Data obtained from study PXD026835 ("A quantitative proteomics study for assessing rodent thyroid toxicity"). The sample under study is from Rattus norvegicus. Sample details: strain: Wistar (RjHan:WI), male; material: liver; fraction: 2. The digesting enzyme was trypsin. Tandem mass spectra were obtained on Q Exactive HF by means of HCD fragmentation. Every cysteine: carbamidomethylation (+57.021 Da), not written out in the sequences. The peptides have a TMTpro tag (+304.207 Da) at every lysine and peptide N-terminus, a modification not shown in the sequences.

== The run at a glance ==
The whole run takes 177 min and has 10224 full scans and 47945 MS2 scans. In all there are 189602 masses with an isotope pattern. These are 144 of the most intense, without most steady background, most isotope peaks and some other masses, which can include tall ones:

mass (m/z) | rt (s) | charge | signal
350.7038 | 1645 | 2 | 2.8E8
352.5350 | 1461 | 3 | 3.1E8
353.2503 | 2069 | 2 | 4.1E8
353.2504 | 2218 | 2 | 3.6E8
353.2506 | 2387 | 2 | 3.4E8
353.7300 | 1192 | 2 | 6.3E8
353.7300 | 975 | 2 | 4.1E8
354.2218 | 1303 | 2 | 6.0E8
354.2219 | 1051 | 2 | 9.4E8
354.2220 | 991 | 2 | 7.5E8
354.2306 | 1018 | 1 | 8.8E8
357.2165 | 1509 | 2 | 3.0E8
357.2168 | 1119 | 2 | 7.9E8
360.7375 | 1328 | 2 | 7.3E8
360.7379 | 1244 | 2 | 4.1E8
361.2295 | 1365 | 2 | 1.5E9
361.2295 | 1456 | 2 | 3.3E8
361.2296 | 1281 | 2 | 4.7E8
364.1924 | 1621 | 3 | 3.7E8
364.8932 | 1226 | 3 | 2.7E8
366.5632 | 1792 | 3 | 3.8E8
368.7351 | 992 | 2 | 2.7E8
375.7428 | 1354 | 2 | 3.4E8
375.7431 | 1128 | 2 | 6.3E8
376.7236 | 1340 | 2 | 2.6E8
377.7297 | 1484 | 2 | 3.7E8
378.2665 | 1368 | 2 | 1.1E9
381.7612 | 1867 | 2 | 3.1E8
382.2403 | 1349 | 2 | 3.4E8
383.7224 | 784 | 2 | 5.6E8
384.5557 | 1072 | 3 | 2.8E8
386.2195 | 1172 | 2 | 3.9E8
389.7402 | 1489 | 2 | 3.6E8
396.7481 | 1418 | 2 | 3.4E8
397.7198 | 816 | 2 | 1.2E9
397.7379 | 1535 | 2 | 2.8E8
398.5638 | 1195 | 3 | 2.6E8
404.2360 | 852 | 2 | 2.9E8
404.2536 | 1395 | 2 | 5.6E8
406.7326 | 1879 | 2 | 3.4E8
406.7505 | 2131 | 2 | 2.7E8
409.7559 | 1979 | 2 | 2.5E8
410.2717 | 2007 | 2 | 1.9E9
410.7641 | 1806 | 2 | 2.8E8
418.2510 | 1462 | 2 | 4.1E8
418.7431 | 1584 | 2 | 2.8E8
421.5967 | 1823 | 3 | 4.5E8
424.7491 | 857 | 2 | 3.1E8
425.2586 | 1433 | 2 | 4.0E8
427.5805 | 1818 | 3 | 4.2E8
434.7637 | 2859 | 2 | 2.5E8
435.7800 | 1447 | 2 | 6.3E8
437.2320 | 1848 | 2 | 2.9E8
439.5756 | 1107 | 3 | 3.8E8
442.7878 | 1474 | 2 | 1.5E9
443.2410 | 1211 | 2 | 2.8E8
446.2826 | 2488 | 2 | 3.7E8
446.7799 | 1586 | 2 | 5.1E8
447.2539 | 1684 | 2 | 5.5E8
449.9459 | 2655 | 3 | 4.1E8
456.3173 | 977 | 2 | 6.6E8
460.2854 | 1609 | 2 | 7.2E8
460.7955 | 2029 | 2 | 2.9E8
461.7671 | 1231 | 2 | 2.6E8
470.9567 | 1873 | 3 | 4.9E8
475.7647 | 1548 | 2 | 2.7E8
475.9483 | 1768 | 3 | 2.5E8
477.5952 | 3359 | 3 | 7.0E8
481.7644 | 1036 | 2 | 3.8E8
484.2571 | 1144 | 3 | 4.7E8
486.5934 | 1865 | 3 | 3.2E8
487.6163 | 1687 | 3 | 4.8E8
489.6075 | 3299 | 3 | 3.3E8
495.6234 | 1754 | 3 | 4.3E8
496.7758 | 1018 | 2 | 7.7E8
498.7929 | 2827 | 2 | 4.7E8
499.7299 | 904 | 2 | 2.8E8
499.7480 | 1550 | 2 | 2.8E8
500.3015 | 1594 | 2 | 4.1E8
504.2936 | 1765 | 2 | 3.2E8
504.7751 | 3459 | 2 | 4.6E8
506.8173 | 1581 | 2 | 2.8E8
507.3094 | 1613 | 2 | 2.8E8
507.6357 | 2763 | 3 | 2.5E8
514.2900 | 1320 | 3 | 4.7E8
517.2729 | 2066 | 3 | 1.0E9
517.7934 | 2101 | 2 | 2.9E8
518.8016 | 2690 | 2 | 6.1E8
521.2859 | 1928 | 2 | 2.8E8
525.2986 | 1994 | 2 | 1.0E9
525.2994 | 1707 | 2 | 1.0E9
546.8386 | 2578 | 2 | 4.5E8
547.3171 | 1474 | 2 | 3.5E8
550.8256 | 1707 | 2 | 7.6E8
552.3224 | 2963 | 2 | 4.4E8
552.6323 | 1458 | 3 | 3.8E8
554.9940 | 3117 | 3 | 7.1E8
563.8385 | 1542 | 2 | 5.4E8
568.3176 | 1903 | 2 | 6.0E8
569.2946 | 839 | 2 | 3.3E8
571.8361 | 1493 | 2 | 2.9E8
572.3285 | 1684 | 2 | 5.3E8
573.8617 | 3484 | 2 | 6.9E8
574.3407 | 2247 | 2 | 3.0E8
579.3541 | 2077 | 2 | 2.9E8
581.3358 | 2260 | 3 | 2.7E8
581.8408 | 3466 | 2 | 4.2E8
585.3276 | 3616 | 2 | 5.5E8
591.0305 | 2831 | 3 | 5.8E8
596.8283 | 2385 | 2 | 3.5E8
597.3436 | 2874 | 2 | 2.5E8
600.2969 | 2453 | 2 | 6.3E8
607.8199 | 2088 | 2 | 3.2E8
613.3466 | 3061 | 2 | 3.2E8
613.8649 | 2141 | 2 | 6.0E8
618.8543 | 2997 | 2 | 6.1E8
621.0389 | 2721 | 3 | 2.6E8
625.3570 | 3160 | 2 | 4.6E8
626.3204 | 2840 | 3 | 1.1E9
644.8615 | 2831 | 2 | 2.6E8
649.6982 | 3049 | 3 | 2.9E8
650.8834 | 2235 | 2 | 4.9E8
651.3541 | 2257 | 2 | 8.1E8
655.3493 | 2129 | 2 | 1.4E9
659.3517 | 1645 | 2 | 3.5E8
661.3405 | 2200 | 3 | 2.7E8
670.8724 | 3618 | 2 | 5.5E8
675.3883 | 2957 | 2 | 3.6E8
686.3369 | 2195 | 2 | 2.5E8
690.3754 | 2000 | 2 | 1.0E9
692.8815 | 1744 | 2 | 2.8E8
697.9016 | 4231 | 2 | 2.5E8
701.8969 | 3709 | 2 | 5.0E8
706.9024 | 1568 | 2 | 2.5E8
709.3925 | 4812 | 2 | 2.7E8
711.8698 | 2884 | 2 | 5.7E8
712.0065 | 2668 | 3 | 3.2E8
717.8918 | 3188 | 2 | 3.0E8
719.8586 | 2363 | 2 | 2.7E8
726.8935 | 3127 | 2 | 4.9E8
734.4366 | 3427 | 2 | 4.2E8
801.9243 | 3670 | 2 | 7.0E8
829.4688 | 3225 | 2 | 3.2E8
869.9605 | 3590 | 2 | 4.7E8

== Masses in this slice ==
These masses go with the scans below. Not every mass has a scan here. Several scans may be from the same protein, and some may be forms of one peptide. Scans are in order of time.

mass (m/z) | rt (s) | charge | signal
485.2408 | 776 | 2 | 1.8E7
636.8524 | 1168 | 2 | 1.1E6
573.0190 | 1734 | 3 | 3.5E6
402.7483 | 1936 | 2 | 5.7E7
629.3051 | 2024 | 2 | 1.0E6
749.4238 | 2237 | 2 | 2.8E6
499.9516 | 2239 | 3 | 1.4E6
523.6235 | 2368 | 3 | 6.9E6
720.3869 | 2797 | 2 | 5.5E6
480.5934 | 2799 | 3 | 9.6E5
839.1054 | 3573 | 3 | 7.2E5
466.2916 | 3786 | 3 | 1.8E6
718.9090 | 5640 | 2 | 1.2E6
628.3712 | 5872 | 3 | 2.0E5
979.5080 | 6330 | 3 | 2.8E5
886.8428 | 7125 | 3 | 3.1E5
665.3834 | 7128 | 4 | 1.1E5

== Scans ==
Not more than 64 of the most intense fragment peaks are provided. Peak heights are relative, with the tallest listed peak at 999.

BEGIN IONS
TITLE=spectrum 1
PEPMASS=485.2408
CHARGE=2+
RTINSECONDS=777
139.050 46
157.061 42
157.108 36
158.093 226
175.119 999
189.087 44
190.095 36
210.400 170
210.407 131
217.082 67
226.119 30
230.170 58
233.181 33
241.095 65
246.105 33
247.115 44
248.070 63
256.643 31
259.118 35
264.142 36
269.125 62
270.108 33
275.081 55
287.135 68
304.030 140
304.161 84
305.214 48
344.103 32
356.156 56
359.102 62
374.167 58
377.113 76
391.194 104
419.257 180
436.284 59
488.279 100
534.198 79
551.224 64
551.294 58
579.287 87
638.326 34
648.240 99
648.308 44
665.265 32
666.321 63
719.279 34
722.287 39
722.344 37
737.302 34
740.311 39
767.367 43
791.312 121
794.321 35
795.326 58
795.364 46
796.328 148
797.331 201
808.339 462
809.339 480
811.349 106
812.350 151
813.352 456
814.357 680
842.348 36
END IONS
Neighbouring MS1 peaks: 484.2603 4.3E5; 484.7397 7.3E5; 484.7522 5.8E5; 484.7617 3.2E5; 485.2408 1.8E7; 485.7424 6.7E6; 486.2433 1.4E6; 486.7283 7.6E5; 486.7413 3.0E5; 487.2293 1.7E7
Peptide: not identified

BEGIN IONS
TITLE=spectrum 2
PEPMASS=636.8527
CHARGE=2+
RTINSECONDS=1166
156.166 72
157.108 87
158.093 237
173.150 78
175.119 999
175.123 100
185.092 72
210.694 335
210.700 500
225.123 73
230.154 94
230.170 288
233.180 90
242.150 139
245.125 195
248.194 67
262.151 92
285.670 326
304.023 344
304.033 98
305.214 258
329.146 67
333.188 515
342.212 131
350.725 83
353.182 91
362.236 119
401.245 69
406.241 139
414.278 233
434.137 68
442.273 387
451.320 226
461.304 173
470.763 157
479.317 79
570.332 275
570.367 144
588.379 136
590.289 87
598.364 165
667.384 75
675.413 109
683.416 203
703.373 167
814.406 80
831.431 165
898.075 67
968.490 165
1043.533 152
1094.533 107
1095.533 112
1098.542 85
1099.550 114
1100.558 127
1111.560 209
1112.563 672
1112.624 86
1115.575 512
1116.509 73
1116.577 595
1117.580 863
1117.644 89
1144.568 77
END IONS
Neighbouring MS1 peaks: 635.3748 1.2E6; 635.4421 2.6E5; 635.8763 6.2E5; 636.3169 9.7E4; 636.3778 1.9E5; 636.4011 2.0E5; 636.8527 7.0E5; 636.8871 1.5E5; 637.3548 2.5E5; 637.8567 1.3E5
Peptide: HQLQEASR (prob. 99%)
Protein: Clustered mitochondria protein homolog (Cluh, A0A0U1RRV5)
What each peak is: y1 (175.119) | y2 (262.151) | y3 (333.188) | y5 (590.289) | y6 (703.373) | y7 (831.431) | b1 (442.273) | b2 (570.332) | b3 (683.416) | b4²⁺ (406.241) | b5²⁺ (470.763) | y1-H2O (157.108) | y1-NH3 (158.093) | y2-NH3 (245.125) | y7-NH3 (814.406) | a1 (414.278) | int. QEA (329.146) | whole tag (305.214)

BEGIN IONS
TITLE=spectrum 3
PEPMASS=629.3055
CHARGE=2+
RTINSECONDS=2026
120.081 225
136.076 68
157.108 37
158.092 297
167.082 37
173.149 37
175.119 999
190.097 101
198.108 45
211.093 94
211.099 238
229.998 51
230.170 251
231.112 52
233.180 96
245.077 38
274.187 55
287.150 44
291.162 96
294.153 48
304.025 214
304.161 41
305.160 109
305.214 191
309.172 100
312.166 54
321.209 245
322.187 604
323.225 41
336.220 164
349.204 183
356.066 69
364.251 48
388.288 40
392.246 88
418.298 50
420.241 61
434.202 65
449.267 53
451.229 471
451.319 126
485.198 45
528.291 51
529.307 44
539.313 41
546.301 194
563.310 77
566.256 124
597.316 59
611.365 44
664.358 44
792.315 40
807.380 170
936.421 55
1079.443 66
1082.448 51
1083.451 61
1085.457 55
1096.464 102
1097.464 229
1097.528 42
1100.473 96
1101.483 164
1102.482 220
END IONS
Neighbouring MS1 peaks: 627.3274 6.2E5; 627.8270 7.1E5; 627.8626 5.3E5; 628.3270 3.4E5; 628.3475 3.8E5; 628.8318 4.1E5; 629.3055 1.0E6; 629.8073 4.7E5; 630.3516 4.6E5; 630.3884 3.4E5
Peptide: SGNEDEFR (prob. 99%)
Protein: Alpha-amylase (Amy1, A0A8I5ZY75)
What each peak is: y1 (175.119) | y2 (322.187) | y3 (451.229) | y4 (566.256) | b1 (392.246) | b2 (449.267) | b3 (563.310) | b5 (807.380) | b6 (936.421) | y1-H2O (157.108) | y1-NH3 (158.092) | y2-NH3 (305.160) | y3-NH3 (434.202) | y6-NH3 (792.315) | a1 (364.251) | int. ED (245.077) | imm F (120.081) | whole tag (305.214)

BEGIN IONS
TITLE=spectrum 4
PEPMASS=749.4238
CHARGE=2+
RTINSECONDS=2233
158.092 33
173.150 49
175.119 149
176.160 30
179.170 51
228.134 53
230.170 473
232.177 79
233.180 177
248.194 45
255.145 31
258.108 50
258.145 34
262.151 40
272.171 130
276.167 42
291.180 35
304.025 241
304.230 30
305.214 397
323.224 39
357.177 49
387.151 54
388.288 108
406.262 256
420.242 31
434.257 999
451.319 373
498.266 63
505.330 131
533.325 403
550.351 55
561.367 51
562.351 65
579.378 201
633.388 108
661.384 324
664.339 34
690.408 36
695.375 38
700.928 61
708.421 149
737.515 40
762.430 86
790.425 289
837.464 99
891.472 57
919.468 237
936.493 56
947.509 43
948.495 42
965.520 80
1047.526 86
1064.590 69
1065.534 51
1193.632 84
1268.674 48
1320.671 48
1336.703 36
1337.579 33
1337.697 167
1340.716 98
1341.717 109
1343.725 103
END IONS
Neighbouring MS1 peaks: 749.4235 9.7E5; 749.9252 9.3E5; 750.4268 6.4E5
Peptide: EVQEEQK (prob. 99%)
Protein: NAD(P)H dehydrogenase [quinone] 1 (Nqo1, P05982)
What each peak is: y1 (451.319) | y2 (579.378) | y3 (708.421) | y4 (837.464) | y5 (965.520) | y6 (1064.590) | b1 (434.257) | b2 (533.325) | b3 (661.384) | b4 (790.425) | b5 (919.468) | b6 (1047.526) | y2-H2O (561.367) | y2-NH3 (562.351) | y3-H2O (690.408) | y5-H2O (947.509) | y5-NH3 (948.495) | a1 (406.262) | a2 (505.330) | a3 (633.388) | a4 (762.430) | a5 (891.472) | int. VQ (228.134) | int. QE (258.108) | int. VQE (357.177) | int. QEE (387.151) | whole tag (305.214)

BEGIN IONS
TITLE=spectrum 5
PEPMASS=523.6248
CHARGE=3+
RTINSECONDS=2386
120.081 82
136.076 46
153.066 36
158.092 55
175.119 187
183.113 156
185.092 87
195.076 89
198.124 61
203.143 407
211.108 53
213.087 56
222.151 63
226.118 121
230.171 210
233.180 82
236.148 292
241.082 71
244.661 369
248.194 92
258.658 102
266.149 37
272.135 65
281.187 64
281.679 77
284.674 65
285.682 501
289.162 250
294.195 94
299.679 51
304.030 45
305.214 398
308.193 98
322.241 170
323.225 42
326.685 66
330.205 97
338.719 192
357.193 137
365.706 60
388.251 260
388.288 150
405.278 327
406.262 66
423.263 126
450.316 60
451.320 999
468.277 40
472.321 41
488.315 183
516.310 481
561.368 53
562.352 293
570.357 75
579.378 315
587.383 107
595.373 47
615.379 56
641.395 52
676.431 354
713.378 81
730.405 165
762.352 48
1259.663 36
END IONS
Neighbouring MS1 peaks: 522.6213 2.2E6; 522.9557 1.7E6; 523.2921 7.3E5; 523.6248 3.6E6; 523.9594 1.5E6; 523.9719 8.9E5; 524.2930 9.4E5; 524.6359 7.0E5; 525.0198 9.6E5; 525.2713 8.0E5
Peptide: no confident match

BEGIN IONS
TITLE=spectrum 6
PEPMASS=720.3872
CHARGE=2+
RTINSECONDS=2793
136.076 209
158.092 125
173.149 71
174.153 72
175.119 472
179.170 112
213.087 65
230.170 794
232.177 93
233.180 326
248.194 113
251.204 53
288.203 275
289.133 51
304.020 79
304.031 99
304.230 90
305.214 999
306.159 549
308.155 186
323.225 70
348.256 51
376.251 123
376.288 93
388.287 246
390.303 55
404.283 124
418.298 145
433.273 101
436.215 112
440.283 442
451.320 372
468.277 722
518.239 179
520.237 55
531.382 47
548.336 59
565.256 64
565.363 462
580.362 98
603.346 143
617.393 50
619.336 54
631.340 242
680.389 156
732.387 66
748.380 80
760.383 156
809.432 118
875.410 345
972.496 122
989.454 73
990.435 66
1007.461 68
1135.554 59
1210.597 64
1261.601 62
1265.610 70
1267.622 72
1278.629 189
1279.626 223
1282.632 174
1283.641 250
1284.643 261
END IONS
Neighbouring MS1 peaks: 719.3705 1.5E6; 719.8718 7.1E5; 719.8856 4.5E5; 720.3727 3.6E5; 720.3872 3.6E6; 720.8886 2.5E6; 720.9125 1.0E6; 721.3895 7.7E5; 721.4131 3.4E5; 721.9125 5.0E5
Peptide: LLQSEESSSR (prob. 90%)
Protein: Cytoskeleton-associated protein 4 (Ckap4, D3ZH41)
What each peak is: y1 (175.119) | y4 (436.215) | y5 (565.256) | b1 (418.298) | b2 (531.382) | y1-NH3 (158.092) | a1 (390.303) | whole tag (305.214)

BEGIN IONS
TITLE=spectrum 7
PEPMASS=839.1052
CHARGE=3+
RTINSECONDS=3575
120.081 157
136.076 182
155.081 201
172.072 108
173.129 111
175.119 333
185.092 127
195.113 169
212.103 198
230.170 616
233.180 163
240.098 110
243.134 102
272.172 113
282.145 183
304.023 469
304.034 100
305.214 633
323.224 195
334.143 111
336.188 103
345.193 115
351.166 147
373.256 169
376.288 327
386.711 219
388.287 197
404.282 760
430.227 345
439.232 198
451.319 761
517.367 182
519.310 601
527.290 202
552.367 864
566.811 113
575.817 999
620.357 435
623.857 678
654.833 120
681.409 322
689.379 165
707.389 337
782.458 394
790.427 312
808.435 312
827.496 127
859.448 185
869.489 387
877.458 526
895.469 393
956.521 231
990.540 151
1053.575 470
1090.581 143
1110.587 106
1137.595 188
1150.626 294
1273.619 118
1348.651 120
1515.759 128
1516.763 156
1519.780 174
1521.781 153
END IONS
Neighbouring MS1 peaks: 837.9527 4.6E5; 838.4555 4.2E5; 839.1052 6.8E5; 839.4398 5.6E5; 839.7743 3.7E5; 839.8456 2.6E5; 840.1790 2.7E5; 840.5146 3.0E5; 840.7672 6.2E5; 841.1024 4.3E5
Peptide: VDTSTSLENGGPPSSTETK (prob. 99%)
Protein: Clustered mitochondria protein homolog (Cluh, A0A0U1RRV5)
What each peak is: y1 (451.319) | y2 (552.367) | y3 (681.409) | y4 (782.458) | y5 (869.489) | y6 (956.521) | y7 (1053.575) | y7²⁺ (527.290) | y8 (1150.626) | y8²⁺ (575.817) | b1 (404.282) | b2 (519.310) | b3 (620.357) | b4 (707.389) | b5 (808.435) | b6 (895.469) | b8 (1137.595) | y8-H2O²⁺ (566.811) | b4-H2O (689.379) | b5-H2O (790.427) | b6-H2O (877.458) | b7-H2O (990.540) | b11-NH3 (1348.651) | a1 (376.288) | int. GP (155.081) | int. NG (172.072) | int. PS (185.092) | int. PP (195.113) | int. GGP (212.103) | int. LE (243.134) | int. PPS (282.145) | whole tag (305.214)

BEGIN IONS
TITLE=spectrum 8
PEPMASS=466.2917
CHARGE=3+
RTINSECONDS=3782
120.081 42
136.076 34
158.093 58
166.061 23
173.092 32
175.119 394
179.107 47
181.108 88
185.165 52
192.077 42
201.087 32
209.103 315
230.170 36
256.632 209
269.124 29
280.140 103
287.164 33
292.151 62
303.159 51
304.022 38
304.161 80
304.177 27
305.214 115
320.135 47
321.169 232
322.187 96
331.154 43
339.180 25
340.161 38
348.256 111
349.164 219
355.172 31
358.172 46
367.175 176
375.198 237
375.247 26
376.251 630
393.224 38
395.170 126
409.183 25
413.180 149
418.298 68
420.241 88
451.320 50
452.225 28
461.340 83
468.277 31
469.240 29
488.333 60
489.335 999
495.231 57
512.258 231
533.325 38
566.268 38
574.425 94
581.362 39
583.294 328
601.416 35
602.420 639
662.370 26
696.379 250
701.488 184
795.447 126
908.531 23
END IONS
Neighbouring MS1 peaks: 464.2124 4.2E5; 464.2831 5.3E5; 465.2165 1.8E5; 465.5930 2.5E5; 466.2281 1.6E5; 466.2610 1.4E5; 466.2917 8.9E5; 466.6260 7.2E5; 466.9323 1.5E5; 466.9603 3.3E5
Peptide: ALIVLAHAER (prob. 99%)
Protein: NAD(P)H dehydrogenase [quinone] 1 (Nqo1, P05982)
What each peak is: y1 (175.119) | y2 (304.161) | y3 (375.198) | y4 (512.258) | y4²⁺ (256.632) | y5 (583.294) | y5²⁺ (292.151) | y6 (696.379) | y7 (795.447) | y8 (908.531) | b1 (376.251) | b2 (489.335) | b3 (602.420) | b4 (701.488) | y1-NH3 (158.093) | y3-NH3 (358.172) | y4-NH3 (495.231) | y5-NH3 (566.268) | a1 (348.256) | a2 (461.340) | a3 (574.425) | int. AE-CO (173.092) | int. AH-CO (181.108) | int. AE (201.087) | int. AH (209.103) | int. AHA (280.140) | int. LAH (322.187) | int. LAHA (393.224) | int. AHAE (409.183) | whole tag (305.214)

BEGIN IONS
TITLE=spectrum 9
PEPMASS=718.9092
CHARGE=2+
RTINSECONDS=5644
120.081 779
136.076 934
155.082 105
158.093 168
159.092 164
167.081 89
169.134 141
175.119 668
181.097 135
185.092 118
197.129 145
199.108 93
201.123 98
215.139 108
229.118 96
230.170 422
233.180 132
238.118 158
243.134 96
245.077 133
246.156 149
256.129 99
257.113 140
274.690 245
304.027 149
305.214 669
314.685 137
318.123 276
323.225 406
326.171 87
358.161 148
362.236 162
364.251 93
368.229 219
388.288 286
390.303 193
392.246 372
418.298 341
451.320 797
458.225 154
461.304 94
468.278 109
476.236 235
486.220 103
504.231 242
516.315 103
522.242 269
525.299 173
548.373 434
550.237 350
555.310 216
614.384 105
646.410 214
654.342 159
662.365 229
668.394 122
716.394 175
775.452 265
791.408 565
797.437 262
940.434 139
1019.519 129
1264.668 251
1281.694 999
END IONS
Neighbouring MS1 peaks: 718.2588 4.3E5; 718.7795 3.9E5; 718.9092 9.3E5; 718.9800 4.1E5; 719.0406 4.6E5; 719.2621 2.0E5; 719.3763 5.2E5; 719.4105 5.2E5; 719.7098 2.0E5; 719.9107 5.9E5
Peptide: ILDELTLCR (prob. 99%)
What each peak is: y1 (175.119) | y5 (662.365) | y6 (791.408) | y8 (1019.519) | b1 (418.298) | b3 (646.410) | b4 (775.452) | y1-NH3 (158.093) | y2-NH3 (318.123) | a1 (390.303) | whole tag (305.214)

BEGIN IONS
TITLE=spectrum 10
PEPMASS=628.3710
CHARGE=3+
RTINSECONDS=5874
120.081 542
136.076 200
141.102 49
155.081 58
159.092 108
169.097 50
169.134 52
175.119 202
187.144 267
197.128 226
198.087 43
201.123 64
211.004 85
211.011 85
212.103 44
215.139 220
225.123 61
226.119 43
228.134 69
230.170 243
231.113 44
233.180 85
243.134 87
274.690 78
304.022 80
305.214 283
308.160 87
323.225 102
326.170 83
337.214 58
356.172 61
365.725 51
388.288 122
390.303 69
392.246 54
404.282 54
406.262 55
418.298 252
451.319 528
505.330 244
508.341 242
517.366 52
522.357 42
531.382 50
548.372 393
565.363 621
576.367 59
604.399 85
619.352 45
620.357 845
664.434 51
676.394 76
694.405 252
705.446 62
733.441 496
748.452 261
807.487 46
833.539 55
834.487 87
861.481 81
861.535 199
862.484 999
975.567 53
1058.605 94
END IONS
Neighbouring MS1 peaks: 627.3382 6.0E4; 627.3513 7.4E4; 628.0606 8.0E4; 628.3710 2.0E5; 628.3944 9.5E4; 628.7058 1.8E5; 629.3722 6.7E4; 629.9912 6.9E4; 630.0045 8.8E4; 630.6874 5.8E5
Peptide: LSDLEITLEGGK (prob. 99%)
Protein: FERM domain containing kindlin 2 (Fermt2, A0A8I6G699)
What each peak is: y1 (451.319) | y2 (508.341) | y3 (565.363) | y4 (694.405) | y5 (807.487) | b1 (418.298) | b2 (505.330) | b3 (620.357) | b4 (733.441) | b5 (862.484) | b6 (975.567) | y4-H2O (676.394) | b7-H2O (1058.605) | a1 (390.303) | a4 (705.446) | a5 (834.487) | int. IT-CO (187.144) | int. IT-H2O (197.128) | int. IT (215.139) | int. LE-H2O (225.123) | int. LE (243.134) | whole tag (305.214)

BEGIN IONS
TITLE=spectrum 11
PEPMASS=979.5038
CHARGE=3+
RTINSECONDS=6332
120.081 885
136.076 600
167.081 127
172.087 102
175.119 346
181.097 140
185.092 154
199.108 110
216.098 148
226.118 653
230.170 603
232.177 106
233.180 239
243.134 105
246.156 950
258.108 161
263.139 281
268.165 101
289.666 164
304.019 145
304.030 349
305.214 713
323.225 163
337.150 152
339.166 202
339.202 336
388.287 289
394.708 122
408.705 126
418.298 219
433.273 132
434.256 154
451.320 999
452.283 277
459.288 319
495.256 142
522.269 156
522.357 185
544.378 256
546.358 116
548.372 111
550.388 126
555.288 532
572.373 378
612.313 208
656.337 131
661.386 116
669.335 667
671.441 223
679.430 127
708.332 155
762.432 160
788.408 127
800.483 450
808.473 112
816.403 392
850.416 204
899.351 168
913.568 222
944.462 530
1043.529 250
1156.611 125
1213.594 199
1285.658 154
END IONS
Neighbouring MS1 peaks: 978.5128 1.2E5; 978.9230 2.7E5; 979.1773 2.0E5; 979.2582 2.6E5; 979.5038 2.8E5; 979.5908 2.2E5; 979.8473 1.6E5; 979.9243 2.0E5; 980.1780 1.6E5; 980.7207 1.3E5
Peptide: FCGFQVLEPQ(+0.98)LVYSIGHTPPDAR (prob. 75%); else FCGFQVLEPQLVYSIGHTPPDAR selected as M+1 (prob. 15%)
Deamidation and a 13C precursor both add about 1 Da.
Protein: NAD(P)H dehydrogenase [quinone] 1 (Nqo1, P05982)
What each peak is for the leading candidate: y1 (175.119) | y2 (246.156) | y3²⁺ (181.097) | y5 (555.288) | y6 (656.337) | y8 (850.416) | y11 (1213.594) | b1 (452.283) | b2 (612.313) | b3 (669.335) | b4 (816.403) | b5 (944.462) | b6 (1043.529) | b7 (1156.611) | b8 (1285.658) | a4 (788.408) | imm F (120.081) | imm Y (136.076) | whole tag (305.214)

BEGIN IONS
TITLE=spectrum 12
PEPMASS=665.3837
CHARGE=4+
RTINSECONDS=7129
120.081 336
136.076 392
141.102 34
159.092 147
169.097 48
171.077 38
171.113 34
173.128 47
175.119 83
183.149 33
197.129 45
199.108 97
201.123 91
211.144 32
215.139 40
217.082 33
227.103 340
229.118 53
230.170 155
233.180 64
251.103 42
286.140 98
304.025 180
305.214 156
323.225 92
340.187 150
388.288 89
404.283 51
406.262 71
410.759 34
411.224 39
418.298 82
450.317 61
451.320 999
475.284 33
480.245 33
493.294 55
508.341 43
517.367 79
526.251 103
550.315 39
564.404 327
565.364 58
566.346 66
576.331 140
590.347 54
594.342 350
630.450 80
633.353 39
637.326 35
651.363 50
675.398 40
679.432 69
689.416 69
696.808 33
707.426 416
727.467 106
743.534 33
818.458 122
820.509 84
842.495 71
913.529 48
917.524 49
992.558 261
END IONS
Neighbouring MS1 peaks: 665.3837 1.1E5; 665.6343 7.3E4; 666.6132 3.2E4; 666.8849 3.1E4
Peptide: TSTILGDITSIPELADYIK (prob. 99%)
Protein: FERM domain containing kindlin 2 (Fermt2, A0A8I6G699)
What each peak is: y1 (451.320) | y2 (564.404) | y3 (727.467) | y4 (842.495) | y5 (913.529) | b1 (406.262) | b2 (493.294) | b3 (594.342) | b4 (707.426) | b5 (820.509) | b7 (992.558) | b2-H2O (475.284) | b3-H2O (576.331) | b4-H2O (689.416) | a3 (566.346) | a4 (679.432) | int. LG (171.113) | int. SI-CO (173.128) | int. IP-CO (183.149) | int. TI-H2O (197.129) | int. PE-CO (199.108) | int. SI (201.123) | int. IP (211.144) | int. TI (215.139) | int. PE (227.103) | int. DI (229.118) | int. LGD (286.140) | int. IPE (340.187) | int. PELA (411.224) | int. PELAD (526.251) | imm Y (136.076) | whole tag (305.214)

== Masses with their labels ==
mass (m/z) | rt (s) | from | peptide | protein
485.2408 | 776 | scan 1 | unassigned | -
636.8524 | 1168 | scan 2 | HQLQEASR | Cluh
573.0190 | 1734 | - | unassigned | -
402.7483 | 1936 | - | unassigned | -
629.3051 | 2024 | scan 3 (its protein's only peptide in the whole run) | SGNEDEFR | Amy1 (rests on one peptide)
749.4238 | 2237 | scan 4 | EVQEEQK | Nqo1
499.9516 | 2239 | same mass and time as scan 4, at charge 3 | EVQEEQK | Nqo1
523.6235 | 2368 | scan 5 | unassigned | -
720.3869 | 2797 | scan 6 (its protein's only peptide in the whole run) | LLQSEESSSR | Ckap4 (rests on one peptide)
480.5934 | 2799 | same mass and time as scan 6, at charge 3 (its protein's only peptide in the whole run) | LLQSEESSSR | Ckap4 (rests on one peptide)
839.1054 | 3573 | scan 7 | VDTSTSLENGGPPSSTETK | Cluh
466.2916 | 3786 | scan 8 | ALIVLAHAER | Nqo1
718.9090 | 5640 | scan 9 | ILDELTLCR | -
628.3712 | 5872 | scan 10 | LSDLEITLEGGK | Fermt2
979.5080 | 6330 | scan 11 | FCGFQVLEPQ(+0.98)LVYSIGHTPPDAR (uncertain) | Nqo1
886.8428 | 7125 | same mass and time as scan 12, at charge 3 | TSTILGDITSIPELADYIK | Fermt2
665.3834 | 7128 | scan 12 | TSTILGDITSIPELADYIK | Fermt2

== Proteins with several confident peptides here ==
- Scans 2 and 7: 2 peptides of Clustered mitochondria protein homolog (Cluh, A0A0U1RRV5). These scans cover residues 674-692 and 1304-1311 of its 1349 residues.
- Scans 4, 8 and 11: 3 peptides of NAD(P)H dehydrogenase [quinone] 1 (Nqo1, P05982). These scans cover residues 6-15, 179-201 and 242-248 of its 274 residues.
- Scans 10 and 12: 2 peptides of FERM domain containing kindlin 2 (Fermt2, A0A8I6G699). These scans cover residues 597-627 of its 927 residues.